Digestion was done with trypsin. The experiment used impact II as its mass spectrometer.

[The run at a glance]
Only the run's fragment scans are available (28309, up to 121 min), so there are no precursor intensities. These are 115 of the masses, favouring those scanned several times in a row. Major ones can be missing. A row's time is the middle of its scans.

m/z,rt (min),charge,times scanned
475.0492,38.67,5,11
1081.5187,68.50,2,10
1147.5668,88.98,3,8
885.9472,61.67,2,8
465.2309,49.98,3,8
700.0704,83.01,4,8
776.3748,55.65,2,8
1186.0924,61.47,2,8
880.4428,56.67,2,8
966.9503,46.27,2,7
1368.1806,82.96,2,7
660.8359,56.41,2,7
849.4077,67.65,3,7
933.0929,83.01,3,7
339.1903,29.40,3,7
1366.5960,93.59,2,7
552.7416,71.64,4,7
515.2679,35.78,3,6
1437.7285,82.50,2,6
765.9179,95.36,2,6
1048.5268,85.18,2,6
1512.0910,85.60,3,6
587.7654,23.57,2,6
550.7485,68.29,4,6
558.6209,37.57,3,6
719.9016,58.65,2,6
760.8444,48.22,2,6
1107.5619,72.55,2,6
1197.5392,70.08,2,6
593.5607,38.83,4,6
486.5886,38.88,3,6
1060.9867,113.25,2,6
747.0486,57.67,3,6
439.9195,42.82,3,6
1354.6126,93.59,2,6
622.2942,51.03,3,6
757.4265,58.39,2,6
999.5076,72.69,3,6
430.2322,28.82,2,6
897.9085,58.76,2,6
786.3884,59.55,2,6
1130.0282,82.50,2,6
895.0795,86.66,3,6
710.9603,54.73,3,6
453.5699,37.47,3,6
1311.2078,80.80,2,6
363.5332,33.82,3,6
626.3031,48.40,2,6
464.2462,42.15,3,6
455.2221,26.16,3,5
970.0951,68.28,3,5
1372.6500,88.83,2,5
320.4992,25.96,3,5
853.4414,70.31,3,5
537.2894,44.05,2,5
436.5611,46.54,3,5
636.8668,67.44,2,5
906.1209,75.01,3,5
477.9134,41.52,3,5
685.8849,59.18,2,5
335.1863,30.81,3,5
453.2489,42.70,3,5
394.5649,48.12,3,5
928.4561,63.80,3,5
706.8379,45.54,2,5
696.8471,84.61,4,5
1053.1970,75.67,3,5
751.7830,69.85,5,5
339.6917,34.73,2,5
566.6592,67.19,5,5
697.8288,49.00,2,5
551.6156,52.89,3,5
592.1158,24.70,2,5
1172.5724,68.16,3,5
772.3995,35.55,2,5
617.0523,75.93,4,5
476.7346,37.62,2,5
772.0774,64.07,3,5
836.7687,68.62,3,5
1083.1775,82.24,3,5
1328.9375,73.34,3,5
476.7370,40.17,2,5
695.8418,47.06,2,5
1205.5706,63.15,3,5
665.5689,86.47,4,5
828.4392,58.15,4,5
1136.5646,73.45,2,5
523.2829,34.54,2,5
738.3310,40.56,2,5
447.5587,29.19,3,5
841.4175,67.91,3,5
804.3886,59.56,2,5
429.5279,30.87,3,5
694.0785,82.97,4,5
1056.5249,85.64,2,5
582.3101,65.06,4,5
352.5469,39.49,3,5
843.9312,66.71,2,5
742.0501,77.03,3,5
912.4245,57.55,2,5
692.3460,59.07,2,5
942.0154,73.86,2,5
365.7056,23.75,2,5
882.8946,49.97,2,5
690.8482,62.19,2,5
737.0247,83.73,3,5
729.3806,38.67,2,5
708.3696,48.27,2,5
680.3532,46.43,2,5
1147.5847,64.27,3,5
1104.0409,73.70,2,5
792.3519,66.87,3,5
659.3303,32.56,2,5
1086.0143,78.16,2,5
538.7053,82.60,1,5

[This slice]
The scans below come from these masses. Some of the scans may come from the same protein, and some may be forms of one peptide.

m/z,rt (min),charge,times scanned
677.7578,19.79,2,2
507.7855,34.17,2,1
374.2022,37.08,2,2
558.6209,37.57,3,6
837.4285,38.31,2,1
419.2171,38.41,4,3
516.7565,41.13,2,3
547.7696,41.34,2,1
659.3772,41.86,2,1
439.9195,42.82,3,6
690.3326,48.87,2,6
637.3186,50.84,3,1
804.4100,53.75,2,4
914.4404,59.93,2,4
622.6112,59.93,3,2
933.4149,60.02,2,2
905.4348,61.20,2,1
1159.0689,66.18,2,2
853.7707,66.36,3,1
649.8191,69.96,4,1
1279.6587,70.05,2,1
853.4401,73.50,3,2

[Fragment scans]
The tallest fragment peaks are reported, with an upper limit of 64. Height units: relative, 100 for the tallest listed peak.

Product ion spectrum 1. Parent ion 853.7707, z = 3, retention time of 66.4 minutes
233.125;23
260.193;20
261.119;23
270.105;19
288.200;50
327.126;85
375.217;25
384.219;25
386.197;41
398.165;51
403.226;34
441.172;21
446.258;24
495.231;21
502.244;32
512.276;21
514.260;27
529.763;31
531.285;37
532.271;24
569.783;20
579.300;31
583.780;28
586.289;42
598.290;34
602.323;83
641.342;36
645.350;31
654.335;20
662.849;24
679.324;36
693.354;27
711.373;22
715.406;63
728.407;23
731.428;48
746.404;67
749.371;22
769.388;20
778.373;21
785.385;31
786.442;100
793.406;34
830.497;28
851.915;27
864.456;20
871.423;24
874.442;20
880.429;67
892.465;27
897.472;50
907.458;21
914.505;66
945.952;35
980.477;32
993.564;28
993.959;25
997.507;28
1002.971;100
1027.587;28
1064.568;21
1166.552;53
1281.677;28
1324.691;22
Candidate: LGGRPTYEEYLGTEYVTAIAN(+0.98)LK (high)
Interpreted peaks:
260.193	y2
375.217	y3
446.258	y4
502.244	b9(2+)
583.780	b10(2+)
731.428	y7
830.497	y8
874.442	b8
980.477	y17-H2O(2+)
993.564	y9
1166.552	b10

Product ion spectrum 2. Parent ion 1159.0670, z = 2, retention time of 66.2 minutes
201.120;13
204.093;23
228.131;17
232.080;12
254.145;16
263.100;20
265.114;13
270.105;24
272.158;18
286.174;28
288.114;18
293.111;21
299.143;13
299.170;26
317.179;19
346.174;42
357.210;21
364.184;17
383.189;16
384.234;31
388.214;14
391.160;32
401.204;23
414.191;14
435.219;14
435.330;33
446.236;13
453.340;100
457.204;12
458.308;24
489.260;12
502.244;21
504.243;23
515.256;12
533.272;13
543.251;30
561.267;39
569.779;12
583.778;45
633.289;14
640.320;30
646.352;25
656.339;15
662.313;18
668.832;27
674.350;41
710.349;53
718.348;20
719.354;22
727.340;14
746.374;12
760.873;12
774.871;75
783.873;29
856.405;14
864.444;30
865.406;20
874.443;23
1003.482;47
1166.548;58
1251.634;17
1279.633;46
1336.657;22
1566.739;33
Compared with scan 1, the neutral mass is about 242.17 Da lighter. The peaks in common include that scan's b8, b10 and b10(2+). Moved by the same mass: that scan's y7 to 489.260 (y5 here).
Candidate: LGGRPTYEEYLGTEYVTAIAN (very high)
Interpreted peaks:
228.131	b3
272.158	int(LGT)
286.174	int(TAI)
299.170	y3-H2O
317.179	y3
346.174	int(YVT-H2O)
364.184	int(YVT)
384.234	b4
388.214	y4
401.204	int(LGTE)
489.260	y5
583.778	b10(2+)
640.320	b11(2+)
668.832	b12(2+)
710.349	b13-H2O(2+)
719.354	b13(2+)
774.871	b14-H2O(2+)
783.873	b14(2+)
856.405	b15-H2O(2+)
865.406	b15(2+)
874.443	b8
1003.482	b9
1166.548	b10
1251.634	a11
1279.633	b11
1336.657	b12
1566.739	b14

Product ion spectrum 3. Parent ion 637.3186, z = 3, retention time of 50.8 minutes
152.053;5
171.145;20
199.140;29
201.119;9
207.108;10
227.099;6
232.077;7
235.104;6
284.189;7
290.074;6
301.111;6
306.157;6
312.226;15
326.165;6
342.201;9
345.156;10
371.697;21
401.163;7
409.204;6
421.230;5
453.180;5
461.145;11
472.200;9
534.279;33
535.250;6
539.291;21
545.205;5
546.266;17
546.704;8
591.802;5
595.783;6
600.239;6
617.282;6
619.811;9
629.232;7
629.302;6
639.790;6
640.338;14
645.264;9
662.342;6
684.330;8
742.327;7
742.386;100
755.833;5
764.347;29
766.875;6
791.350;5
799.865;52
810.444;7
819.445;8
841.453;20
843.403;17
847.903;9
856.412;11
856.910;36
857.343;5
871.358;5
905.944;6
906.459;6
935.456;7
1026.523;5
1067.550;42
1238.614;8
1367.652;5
Candidate: VVIAC(+57.02)EGNPEVPVHFDK (very high)
Interpreted peaks:
312.226	b3
345.156	int(IAC(+57.02))
371.697	y6(2+)
409.204	y3
421.230	y7(2+)
461.145	int(C(+57.02)EGN)
534.279	y9(2+)
546.266	y4
619.811	y11(2+)
684.330	y12(2+)
742.386	y6
755.833	y13-NH3(2+)
764.347	y13(2+)
791.350	y14-NH3(2+)
799.865	y14(2+)
841.453	y7
843.403	b8
856.412	y15(2+)
905.944	y16(2+)
1067.550	y9
1238.614	y11
1367.652	y12

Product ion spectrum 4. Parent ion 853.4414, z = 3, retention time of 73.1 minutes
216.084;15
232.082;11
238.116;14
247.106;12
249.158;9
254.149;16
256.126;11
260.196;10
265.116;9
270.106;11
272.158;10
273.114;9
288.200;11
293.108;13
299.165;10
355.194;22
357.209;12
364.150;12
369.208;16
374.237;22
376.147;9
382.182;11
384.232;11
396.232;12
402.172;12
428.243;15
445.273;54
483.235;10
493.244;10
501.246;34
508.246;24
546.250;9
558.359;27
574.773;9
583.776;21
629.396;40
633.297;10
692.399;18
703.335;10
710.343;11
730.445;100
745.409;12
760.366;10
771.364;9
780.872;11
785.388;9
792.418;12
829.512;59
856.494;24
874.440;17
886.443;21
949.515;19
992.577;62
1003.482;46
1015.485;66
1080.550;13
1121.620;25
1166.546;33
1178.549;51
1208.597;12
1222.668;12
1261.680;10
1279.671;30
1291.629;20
Compared with scan 1, this peptide measures about 0.99 Da lighter. The peaks in common include scan 1's b8, b10, b10(2+) and y2. Shifted by that mass: that scan's y3 to 374.237, y4 to 445.273, y7 to 730.445, y8 to 829.512, y9 to 992.577.
Candidate: LGGRPTYEEYLGTEYVTAIANLK (very high)
Interpreted peaks:
247.106	int(TY-H2O)
254.149	int(LGT-H2O)
260.196	y2
265.116	int(TY)
272.158	int(LGT)
357.209	y3-NH3
374.237	y3
384.232	b4
445.273	y4
493.244	b9-H2O(2+)
558.359	y5
574.773	b10-H2O(2+)
583.776	b10(2+)
629.396	y6
710.343	b13-H2O(2+)
730.445	y7
829.512	y8
874.440	b8
992.577	y9
1003.482	b9
1121.620	y10
1166.546	b10
1222.668	y11
1261.680	y12-H2O

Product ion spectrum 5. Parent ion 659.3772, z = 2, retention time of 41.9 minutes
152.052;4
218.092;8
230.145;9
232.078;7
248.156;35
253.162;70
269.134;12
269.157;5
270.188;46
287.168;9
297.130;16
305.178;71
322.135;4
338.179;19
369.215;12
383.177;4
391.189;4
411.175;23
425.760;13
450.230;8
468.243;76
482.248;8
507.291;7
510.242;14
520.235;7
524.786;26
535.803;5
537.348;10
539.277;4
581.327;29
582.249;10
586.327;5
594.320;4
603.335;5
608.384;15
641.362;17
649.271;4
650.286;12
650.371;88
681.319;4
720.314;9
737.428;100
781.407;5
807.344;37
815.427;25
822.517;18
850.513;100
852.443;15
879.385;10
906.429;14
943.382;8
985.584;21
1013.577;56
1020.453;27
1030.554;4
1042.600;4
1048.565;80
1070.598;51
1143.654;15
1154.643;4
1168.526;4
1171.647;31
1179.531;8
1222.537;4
Candidate: LRPVAAEIYGTK (very high)
Interpreted peaks:
248.156	y2
253.162	b2-NH3
270.188	b2
287.168	y3-H2O
305.178	y3
369.215	b7(2+)
425.760	b8(2+)
450.230	y4-H2O
468.243	y4
507.291	b9(2+)
524.786	y10(2+)
535.803	b10(2+)
537.348	b5
581.327	y5
586.327	b11(2+)
594.320	y11-NH3(2+)
608.384	b6
650.371	precursor-H2O(2+)
737.428	b7
781.407	y7
822.517	a8
850.513	b8
852.443	y8
985.584	a9
1013.577	b9
1030.554	y10-H2O
1042.600	a10
1048.565	y10
1070.598	b10
1143.654	a11
1171.647	b11

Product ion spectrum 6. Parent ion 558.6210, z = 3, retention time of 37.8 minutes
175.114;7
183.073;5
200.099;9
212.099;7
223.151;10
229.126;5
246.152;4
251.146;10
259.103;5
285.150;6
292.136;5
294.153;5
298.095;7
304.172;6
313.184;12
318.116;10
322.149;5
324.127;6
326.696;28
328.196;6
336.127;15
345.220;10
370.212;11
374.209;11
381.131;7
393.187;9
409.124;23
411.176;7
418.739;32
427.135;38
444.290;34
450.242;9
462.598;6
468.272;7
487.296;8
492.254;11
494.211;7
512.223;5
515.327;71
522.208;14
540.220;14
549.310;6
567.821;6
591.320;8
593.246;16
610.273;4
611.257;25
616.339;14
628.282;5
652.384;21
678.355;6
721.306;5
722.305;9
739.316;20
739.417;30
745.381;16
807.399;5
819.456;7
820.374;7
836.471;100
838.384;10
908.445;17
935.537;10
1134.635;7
Candidate: EC(+57.02)HLAQVPSHAVVAR (very high)
Interpreted peaks:
229.126	y2-NH3
246.152	y2
298.095	int(C(+57.02)H)
313.184	int(LAQ)
322.149	int(PSH)
326.696	y6(2+)
328.196	y3-NH3
345.220	y3
370.212	y7(2+)
393.187	int(PSHA)
409.124	b3-H2O
411.176	b7-NH3(2+)
418.739	y8(2+)
427.135	b3
444.290	y4
450.242	int(HLAQ)
468.272	y9(2+)
492.254	int(PSHAV)
512.223	a4
515.327	y5
522.208	b4-H2O
540.220	b4
567.821	y11(2+)
591.320	int(PSHAVV)
593.246	b5-H2O
611.257	b5
652.384	y6
721.306	b6-H2O
739.316	b6
739.417	y7
820.374	b7-H2O
836.471	y8
838.384	b7
935.537	y9
1134.635	y11

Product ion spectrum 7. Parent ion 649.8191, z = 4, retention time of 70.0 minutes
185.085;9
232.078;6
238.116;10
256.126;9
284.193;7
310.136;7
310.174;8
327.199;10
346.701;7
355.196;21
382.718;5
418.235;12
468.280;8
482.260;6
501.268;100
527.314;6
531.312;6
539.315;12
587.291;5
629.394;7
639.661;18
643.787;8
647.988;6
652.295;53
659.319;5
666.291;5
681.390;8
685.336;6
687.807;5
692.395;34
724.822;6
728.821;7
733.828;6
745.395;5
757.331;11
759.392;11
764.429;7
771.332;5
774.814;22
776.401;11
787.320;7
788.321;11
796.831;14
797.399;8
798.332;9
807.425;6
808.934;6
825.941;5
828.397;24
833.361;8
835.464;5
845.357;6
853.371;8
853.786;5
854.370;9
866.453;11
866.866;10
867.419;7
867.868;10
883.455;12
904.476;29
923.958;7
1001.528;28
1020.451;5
Candidate: unknown

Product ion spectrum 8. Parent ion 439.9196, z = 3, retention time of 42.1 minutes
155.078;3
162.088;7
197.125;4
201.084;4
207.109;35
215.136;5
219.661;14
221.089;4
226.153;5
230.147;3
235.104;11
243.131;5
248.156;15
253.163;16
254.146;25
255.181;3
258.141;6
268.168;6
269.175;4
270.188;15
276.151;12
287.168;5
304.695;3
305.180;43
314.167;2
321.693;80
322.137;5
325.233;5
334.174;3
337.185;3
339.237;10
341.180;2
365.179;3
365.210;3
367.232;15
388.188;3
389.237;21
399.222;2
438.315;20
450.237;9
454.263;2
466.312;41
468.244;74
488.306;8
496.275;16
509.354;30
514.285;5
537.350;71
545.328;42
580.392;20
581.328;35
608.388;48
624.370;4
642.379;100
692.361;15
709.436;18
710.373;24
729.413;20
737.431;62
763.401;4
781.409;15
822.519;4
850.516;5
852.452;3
The same neutral mass as scan 5, at another charge and at about the same time. Shared peaks include that scan's b7, b8, y2, y3, y4, y5, y7 and y8.
Candidate: LRPVAAEIYGTK (very high)
Interpreted peaks:
230.147	y2-H2O
248.156	y2
253.163	b2-NH3
269.175	b5(2+)
270.188	b2
287.168	y3-H2O
304.695	b6(2+)
305.180	y3
322.137	int(YGT)
334.174	int(IYG)
438.315	a4
450.237	y4-H2O
466.312	b4
468.244	y4
509.354	a5
537.350	b5
580.392	a6
581.328	y5
608.388	b6
692.361	y6-H2O
709.436	a7
710.373	y6
737.431	b7
763.401	y7-H2O
781.409	y7
822.519	a8
850.516	b8
852.452	y8

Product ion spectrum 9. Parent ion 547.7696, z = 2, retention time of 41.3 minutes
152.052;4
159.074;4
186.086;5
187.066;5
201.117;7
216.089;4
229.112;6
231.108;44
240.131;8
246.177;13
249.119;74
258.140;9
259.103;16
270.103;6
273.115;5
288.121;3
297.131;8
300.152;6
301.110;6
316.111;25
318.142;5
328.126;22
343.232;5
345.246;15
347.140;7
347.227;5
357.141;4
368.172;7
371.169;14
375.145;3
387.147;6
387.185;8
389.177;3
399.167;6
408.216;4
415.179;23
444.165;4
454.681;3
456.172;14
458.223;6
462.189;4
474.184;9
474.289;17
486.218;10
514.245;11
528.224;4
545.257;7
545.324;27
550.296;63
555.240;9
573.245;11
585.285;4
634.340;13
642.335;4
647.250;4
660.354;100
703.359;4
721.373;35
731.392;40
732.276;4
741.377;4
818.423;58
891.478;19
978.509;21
Candidate: EFPSPHQPR (low)
Interpreted peaks:
249.119	a2
259.103	b2-H2O
634.340	y5
703.359	y6-H2O
721.373	y6
818.423	y7

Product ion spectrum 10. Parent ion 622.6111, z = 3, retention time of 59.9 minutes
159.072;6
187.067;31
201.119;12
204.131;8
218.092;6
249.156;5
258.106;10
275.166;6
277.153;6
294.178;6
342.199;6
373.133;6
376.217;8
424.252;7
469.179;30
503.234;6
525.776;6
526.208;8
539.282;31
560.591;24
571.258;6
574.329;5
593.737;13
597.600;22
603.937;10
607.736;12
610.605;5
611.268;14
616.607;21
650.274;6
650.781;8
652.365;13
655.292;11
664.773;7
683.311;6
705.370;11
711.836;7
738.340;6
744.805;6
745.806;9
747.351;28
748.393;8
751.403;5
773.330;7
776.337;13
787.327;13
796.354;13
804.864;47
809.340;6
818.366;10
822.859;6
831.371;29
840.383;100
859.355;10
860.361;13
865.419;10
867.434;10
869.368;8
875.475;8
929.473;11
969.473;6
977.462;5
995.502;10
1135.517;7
Candidate: GEADALNLDGGYIYTAGK with a calcium ion in place of two protons (+37.947 Da) (unlocalised) (high)
Interpreted peaks:
204.131	y2
258.106	b3
275.166	y3
277.153	int(YI)
373.133	b4
376.217	y4
539.282	y5
560.591	y16(3+)
616.607	precursor-H2O(3+)
652.365	y6
655.292	y12(2+)
711.836	y13(2+)
738.340	y14-H2O(2+)
747.351	y14(2+)
796.354	y15-NH3(2+)
804.864	y15(2+)
831.371	y16-H2O(2+)
840.383	y16(2+)
929.473	y9

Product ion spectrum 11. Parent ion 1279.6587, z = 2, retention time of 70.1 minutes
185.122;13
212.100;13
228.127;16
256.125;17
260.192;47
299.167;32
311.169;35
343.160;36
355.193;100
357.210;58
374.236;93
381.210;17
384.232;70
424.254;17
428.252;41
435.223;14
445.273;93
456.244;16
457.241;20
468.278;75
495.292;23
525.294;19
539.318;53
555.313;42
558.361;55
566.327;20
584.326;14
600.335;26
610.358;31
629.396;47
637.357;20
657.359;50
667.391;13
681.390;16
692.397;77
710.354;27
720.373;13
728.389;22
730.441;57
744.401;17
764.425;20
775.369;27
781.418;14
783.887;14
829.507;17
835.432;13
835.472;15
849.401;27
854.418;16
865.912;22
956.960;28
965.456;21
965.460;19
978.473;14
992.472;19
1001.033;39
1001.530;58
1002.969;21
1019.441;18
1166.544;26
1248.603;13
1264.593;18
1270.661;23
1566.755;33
Same neutral mass as scan 4, at another charge, but 3 min earlier. The peaks in common include that scan's b10, y2, y3, y4, y5, y6, y7 and y8.
Candidate: LGGRPTYEEYLGTEYVTAIANLK (high)
Interpreted peaks:
260.192	y2
299.167	int(IAN)
357.210	y3-NH3
374.236	y3
384.232	b4
428.252	y4-NH3
435.223	int(YLGT)
445.273	y4
558.361	y5
629.396	y6
710.354	b13-H2O(2+)
730.441	y7
775.369	b14-NH3(2+)
829.507	y8
956.960	b17-NH3(2+)
965.460	b17(2+)
992.472	b18-NH3(2+)
1166.544	b10
1270.661	precursor-H2O(2+)
1566.755	b14

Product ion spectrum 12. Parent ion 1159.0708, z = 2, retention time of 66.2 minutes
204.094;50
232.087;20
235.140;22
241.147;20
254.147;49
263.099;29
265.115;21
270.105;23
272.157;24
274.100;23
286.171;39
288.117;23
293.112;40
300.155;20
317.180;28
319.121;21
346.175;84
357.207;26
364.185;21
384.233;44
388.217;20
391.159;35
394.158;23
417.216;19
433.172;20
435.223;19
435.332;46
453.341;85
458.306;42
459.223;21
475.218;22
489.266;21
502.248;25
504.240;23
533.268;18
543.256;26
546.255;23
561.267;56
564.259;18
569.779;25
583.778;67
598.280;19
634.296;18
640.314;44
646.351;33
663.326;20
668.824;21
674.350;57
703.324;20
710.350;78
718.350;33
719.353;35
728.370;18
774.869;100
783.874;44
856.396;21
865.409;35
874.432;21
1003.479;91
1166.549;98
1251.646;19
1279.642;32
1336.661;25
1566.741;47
The same precursor as scan 2 and at about the same time. The peaks in common include scan 2's b12(2+), b13(2+), b14, b14(2+), b15(2+), y3, y4 and y5.
Candidate: LGGRPTYEEYLGTEYVTAIAN (very high)
Interpreted peaks:
204.094	y2
270.105	int(GTE-H2O)
288.117	int(GTE)
293.112	int(YE)
300.155	y3-NH3
317.180	y3
346.175	int(YVT-H2O)
364.185	int(YVT)
384.233	b4
388.217	y4
394.158	int(TYE)
435.223	int(YLGT)
489.266	y5
583.778	b10(2+)
640.314	b11(2+)
668.824	b12(2+)
710.350	b13-H2O(2+)
719.353	b13(2+)
728.370	b7-NH3
774.869	b14-H2O(2+)
783.874	b14(2+)
856.396	b15-H2O(2+)
865.409	b15(2+)
874.432	b8
1003.479	b9
1166.549	b10
1279.642	b11
1336.661	b12
1566.741	b14

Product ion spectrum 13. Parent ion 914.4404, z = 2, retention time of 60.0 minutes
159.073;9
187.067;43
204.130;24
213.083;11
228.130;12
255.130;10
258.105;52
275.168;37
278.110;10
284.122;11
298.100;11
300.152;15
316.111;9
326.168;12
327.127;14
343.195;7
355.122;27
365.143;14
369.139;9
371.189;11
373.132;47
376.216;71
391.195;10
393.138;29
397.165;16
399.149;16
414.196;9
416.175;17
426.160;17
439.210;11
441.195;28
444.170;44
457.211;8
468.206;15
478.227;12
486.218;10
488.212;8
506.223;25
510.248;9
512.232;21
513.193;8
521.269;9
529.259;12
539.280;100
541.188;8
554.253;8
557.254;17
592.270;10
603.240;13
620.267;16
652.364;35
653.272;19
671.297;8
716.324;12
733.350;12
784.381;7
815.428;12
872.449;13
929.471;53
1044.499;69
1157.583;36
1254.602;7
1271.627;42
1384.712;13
Relative to scan 10, the neutral mass is about 37.95 Da lighter. Shared peaks include scan 10's b3, b4, y2, y3, y4, y5, y6 and y9.
Candidate: GEADALNLDGGYIYTAGK (very high)
Interpreted peaks:
204.130	y2
258.105	b3
275.168	y3
278.110	int(GGY)
298.100	int(EAD-H2O)
300.152	int(DAL)
316.111	int(EAD)
355.122	b4-H2O
371.189	int(ADAL)
373.132	b4
376.216	y4
391.195	int(GGYI)
393.138	int(DGGY)
414.196	int(DALN)
416.175	a5
426.160	b5-H2O
444.170	b5
521.269	y5-H2O
529.259	a6
539.280	y5
557.254	b6
652.364	y6
671.297	b7
784.381	b8
815.428	y7
872.449	y8
929.471	y9
1044.499	y10
1157.583	y11
1254.602	y12-NH3
1271.627	y12
1384.712	y13

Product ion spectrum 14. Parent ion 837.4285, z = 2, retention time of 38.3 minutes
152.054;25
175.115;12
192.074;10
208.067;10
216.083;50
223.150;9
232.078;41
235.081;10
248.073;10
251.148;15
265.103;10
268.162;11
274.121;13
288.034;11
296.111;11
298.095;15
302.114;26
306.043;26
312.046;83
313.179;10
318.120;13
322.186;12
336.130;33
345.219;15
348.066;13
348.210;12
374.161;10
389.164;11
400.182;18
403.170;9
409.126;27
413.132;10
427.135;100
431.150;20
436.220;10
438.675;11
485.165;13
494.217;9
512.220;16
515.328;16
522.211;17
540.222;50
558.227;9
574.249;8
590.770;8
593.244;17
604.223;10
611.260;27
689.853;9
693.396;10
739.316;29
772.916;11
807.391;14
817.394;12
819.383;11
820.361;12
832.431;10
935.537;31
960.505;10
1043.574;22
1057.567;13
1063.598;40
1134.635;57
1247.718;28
Same neutral mass as scan 6, at another charge. Shared peaks include scan 6's b3, b4, b5, b6, y3, y5, y9 and y11.
Candidate: EC(+57.02)HLAQVPSHAVVAR (very high)
Interpreted peaks:
322.186	int(HLA)
345.219	y3
409.126	b3-H2O
427.135	b3
515.328	y5
522.211	b4-H2O
540.222	b4
593.244	b5-H2O
611.260	b5
739.316	b6
935.537	y9
1063.598	y10
1134.635	y11
1247.718	y12

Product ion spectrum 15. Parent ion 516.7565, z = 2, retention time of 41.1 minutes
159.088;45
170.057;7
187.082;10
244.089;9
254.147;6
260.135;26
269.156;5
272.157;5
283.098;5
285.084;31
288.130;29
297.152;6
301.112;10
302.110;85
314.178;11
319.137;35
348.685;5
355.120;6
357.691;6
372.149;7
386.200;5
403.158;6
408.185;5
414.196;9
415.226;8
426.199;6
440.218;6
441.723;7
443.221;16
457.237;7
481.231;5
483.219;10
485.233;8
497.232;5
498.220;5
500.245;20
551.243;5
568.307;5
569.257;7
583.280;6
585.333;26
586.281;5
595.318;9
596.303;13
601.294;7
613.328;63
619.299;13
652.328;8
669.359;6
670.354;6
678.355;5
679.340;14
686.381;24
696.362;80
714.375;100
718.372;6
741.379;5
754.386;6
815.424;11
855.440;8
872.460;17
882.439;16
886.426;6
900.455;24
Candidate: KANEGLTWN (very high)
Interpreted peaks:
254.147	int(GLT-H2O)
272.157	int(GLT)
288.130	int(TW)
297.152	b3-NH3
301.112	int(NEG)
302.110	y2-NH3
314.178	b3
319.137	y2
348.685	b7-H2O(2+)
357.691	b7(2+)
372.149	int(ANEG)
403.158	y3-NH3
414.196	int(NEGL)
415.226	a4
426.199	b4-NH3
441.723	b8-H2O(2+)
443.221	b4
483.219	b5-NH3
500.245	b5
585.333	a6
595.318	b6-H2O
596.303	b6-NH3
613.328	b6
686.381	a7
696.362	b7-H2O
714.375	b7
872.460	a8
882.439	b8-H2O
900.455	b8

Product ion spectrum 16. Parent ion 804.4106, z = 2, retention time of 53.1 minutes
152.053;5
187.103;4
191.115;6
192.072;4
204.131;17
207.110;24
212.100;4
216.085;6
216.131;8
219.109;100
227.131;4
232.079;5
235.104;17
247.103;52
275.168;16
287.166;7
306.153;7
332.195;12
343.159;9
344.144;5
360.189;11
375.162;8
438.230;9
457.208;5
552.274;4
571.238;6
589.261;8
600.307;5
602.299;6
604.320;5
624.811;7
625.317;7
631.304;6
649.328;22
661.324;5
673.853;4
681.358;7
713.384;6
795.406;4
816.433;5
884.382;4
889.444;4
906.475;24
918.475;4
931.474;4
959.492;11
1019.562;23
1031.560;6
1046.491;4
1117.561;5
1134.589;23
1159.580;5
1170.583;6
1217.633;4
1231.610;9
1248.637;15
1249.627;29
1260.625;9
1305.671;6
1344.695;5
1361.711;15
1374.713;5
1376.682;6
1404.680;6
Candidate: unknown

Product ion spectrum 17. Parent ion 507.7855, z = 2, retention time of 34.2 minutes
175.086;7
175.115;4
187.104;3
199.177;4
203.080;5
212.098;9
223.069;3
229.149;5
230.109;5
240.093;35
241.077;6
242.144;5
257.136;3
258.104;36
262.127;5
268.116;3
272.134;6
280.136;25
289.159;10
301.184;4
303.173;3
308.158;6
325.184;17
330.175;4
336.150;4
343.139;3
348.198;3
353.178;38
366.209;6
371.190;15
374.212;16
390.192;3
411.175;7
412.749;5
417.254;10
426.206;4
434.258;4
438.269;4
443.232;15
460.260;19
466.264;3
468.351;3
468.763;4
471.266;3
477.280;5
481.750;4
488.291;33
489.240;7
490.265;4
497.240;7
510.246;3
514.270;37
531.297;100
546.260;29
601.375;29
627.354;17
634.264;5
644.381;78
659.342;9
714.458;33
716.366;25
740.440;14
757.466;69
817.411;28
Candidate: EQLLQ(+0.98)RAR (low)
Interpreted peaks:
230.109	a2
240.093	b2-H2O
258.104	b2
353.178	b3-H2O
371.190	b3
466.264	b4-H2O
514.270	y4-NH3
531.297	y4
627.354	y5-NH3
644.381	y5
740.440	y6-NH3
757.466	y6

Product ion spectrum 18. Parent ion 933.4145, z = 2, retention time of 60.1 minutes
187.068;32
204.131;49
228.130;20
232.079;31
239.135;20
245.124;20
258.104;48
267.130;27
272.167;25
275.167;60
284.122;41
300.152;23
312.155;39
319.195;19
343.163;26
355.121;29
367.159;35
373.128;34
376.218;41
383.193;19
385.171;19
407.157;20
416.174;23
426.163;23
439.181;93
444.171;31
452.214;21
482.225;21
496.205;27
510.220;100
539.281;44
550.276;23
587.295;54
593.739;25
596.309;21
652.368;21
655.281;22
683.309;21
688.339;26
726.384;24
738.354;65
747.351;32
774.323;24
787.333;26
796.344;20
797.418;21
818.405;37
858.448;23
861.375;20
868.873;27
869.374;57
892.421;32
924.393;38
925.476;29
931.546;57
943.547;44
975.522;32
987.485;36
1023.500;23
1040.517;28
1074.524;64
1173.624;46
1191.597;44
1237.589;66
Same neutral mass as scan 10, in a different charge state and at about the same time. The peaks in common include that scan's b4, y2, y3, y4, y5, y6, y12(2+) and y14(2+).
Candidate: GEADALNLDGGYIYTAGK, carrying a calcium ion in place of two protons (+37.947 Da) at an undetermined site (high)
Interpreted peaks:
187.068	b2
204.131	y2
258.104	b3
275.167	y3
300.152	int(DAL)
355.121	b4-H2O
373.128	b4
376.218	y4
416.174	a5
426.163	b5-H2O
444.171	b5
539.281	y5
652.368	y6
655.281	y12(2+)
738.354	y14-H2O(2+)
747.351	y14(2+)
796.344	y15-NH3(2+)
797.418	y7-H2O
924.393	precursor-H2O(2+)

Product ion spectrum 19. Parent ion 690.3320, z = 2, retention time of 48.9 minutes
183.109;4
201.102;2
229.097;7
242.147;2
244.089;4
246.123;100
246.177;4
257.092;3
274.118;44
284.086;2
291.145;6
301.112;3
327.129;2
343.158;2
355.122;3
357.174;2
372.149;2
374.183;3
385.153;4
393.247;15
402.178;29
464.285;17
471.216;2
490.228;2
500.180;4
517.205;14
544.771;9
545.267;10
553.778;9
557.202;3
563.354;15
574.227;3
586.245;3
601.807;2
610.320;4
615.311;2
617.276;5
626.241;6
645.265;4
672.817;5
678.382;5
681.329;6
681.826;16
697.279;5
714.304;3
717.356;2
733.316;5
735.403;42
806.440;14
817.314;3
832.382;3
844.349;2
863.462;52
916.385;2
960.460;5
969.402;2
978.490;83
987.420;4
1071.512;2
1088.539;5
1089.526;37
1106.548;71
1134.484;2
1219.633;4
Candidate: C(+57.02)LQDGAGDVAFVK (very high)
Interpreted peaks:
246.123	a2
246.177	y2
274.118	b2
301.112	int(QDG)
343.158	int(AGDV)
357.174	int(LQD)
372.149	int(QDGA)
374.183	a3
385.153	b3-NH3
393.247	y3
402.178	b3
464.285	y4
500.180	b4-NH3
517.205	b4
544.771	y11-H2O(2+)
545.267	y11-NH3(2+)
553.778	y11(2+)
557.202	b5-NH3
563.354	y5
574.227	b5
601.807	y12-NH3(2+)
610.320	y12(2+)
645.265	b6
678.382	y6
681.329	precursor-H2O(2+)
681.826	precursor-NH3(2+)
735.403	y7
806.440	y8
817.314	b8
863.462	y9
916.385	b9
969.402	b10-H2O
978.490	y10
987.420	b10
1088.539	y11-H2O
1089.526	y11-NH3
1106.548	y11
1134.484	b11
1219.633	y12

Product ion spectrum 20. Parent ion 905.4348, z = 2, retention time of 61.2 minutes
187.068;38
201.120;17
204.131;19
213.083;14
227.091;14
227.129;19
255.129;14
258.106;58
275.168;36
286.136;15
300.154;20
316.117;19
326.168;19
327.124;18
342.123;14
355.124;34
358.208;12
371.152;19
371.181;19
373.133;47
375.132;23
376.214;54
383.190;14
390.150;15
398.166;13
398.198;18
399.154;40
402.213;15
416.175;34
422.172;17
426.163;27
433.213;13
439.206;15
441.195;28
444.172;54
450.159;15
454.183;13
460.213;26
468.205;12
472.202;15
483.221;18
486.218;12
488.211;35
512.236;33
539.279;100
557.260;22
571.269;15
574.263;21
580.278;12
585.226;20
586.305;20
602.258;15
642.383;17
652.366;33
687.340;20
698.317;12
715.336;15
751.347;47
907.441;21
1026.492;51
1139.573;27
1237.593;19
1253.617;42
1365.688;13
Compared with scan 13, this peptide measures about 18.01 Da lighter. Shared peaks include scan 13's b4, b5, b6, y2, y3, y4, y5 and y6. Moved by the same mass: that scan's y10 to 1026.492, y11 to 1139.573, y12 to 1253.617.
Candidate: GEADALNLD(-18.01)GGYIYTAGK (high)
Interpreted peaks:
187.068	b2
204.131	y2
258.106	b3
275.168	y3
300.154	int(DAL)
355.124	b4-H2O
358.208	y4-H2O
373.133	b4
376.214	y4
416.175	a5
426.163	b5-H2O
444.172	b5
539.279	y5
557.260	b6
652.366	y6
1026.492	y10
1139.573	y11
1253.617	y12

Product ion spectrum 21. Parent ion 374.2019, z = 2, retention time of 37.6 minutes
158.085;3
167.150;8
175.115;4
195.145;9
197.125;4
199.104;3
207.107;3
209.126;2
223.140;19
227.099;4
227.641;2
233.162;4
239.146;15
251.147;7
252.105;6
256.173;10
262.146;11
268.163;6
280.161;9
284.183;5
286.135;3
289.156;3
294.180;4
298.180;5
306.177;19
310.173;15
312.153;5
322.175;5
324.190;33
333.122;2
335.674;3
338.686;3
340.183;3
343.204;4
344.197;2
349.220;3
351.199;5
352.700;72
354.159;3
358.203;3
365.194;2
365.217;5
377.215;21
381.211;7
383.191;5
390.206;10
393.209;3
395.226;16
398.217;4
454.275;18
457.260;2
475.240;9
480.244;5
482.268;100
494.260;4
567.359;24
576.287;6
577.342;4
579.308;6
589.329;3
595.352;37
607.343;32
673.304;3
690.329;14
Candidate: APVDAFK (high)
Interpreted peaks:
268.163	b3
294.180	y2
338.686	y6(2+)
365.217	y3
383.191	b4
480.244	y4
579.308	y5

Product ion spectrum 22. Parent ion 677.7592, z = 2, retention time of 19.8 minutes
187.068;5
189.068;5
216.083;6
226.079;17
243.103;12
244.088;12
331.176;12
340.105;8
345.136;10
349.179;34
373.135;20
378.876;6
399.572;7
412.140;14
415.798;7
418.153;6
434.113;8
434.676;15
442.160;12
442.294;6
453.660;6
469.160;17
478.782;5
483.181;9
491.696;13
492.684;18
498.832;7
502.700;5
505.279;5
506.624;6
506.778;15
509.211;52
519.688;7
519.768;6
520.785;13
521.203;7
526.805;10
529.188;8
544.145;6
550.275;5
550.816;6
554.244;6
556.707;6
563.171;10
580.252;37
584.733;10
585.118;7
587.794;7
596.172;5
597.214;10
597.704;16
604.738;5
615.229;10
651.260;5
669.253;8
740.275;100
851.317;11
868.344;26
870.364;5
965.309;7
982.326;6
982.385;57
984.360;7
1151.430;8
Candidate: GEGENQC(+57.02)AC(+57.02)SSR (very high)
Interpreted peaks:
187.068	b2
226.079	b3-H2O
244.088	b3
331.176	y3-H2O
349.179	y3
373.135	b4
434.676	y7(2+)
469.160	b5-H2O
483.181	y8-NH3(2+)
491.696	y8(2+)
509.211	y4
580.252	y5
584.733	y10(2+)
615.229	b6
669.253	precursor-NH3(2+)
740.275	y6
851.317	y7-NH3
868.344	y7
982.385	y8
1151.430	y10-NH3

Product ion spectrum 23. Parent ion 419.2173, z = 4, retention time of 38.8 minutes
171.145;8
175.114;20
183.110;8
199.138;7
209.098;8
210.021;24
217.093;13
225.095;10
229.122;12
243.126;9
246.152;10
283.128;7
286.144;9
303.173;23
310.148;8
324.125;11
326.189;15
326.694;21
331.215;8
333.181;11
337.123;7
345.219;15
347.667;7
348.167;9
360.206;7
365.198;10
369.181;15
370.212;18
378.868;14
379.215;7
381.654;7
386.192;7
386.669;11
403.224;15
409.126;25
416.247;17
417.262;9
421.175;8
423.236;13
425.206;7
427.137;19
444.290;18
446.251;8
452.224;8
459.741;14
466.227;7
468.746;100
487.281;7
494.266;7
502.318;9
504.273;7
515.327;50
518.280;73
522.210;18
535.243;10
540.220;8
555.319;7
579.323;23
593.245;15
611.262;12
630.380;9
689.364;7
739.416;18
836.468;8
The same neutral mass as scan 6, at another charge. Recurring here: scan 6's y2, y3, y4, y5, y6(2+), y7, y7(2+) and y8.
Candidate: EC(+57.02)HLAQVPSHAVVAR (very high)
Interpreted peaks:
246.152	y2
326.694	y6(2+)
345.219	y3
370.212	y7(2+)
409.126	b3-H2O
427.137	b3
444.290	y4
515.327	y5
522.210	b4-H2O
540.220	b4
593.245	b5-H2O
611.262	b5
739.416	y7
836.468	y8

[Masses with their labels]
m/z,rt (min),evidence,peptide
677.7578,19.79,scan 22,GEGENQC(+57.02)AC(+57.02)SSR
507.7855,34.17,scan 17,EQLLQ(+0.98)RAR (only a guess)
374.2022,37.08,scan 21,APVDAFK
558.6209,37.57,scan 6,EC(+57.02)HLAQVPSHAVVAR
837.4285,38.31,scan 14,EC(+57.02)HLAQVPSHAVVAR
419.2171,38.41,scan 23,EC(+57.02)HLAQVPSHAVVAR
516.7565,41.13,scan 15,KANEGLTWN
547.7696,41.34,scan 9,EFPSPHQPR (only a guess)
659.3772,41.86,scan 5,LRPVAAEIYGTK
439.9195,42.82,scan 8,LRPVAAEIYGTK
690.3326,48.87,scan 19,C(+57.02)LQDGAGDVAFVK
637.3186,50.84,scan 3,VVIAC(+57.02)EGNPEVPVHFDK
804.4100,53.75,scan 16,not assigned
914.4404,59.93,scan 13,GEADALNLDGGYIYTAGK
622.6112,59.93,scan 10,GEADALNLDGGYIYTAGK + a calcium ion in place of two protons (+37.947 Da) (site open)
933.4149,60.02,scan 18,"GEADALNLDGGYIYTAGK and a calcium ion in place of two protons (+37.947 Da), position not fixed by the fragments"
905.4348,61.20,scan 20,GEADALNLD(-18.01)GGYIYTAGK
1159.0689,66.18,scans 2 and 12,LGGRPTYEEYLGTEYVTAIAN
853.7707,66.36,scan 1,LGGRPTYEEYLGTEYVTAIAN(+0.98)LK
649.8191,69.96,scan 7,not assigned
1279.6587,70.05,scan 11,LGGRPTYEEYLGTEYVTAIANLK
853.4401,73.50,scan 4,LGGRPTYEEYLGTEYVTAIANLK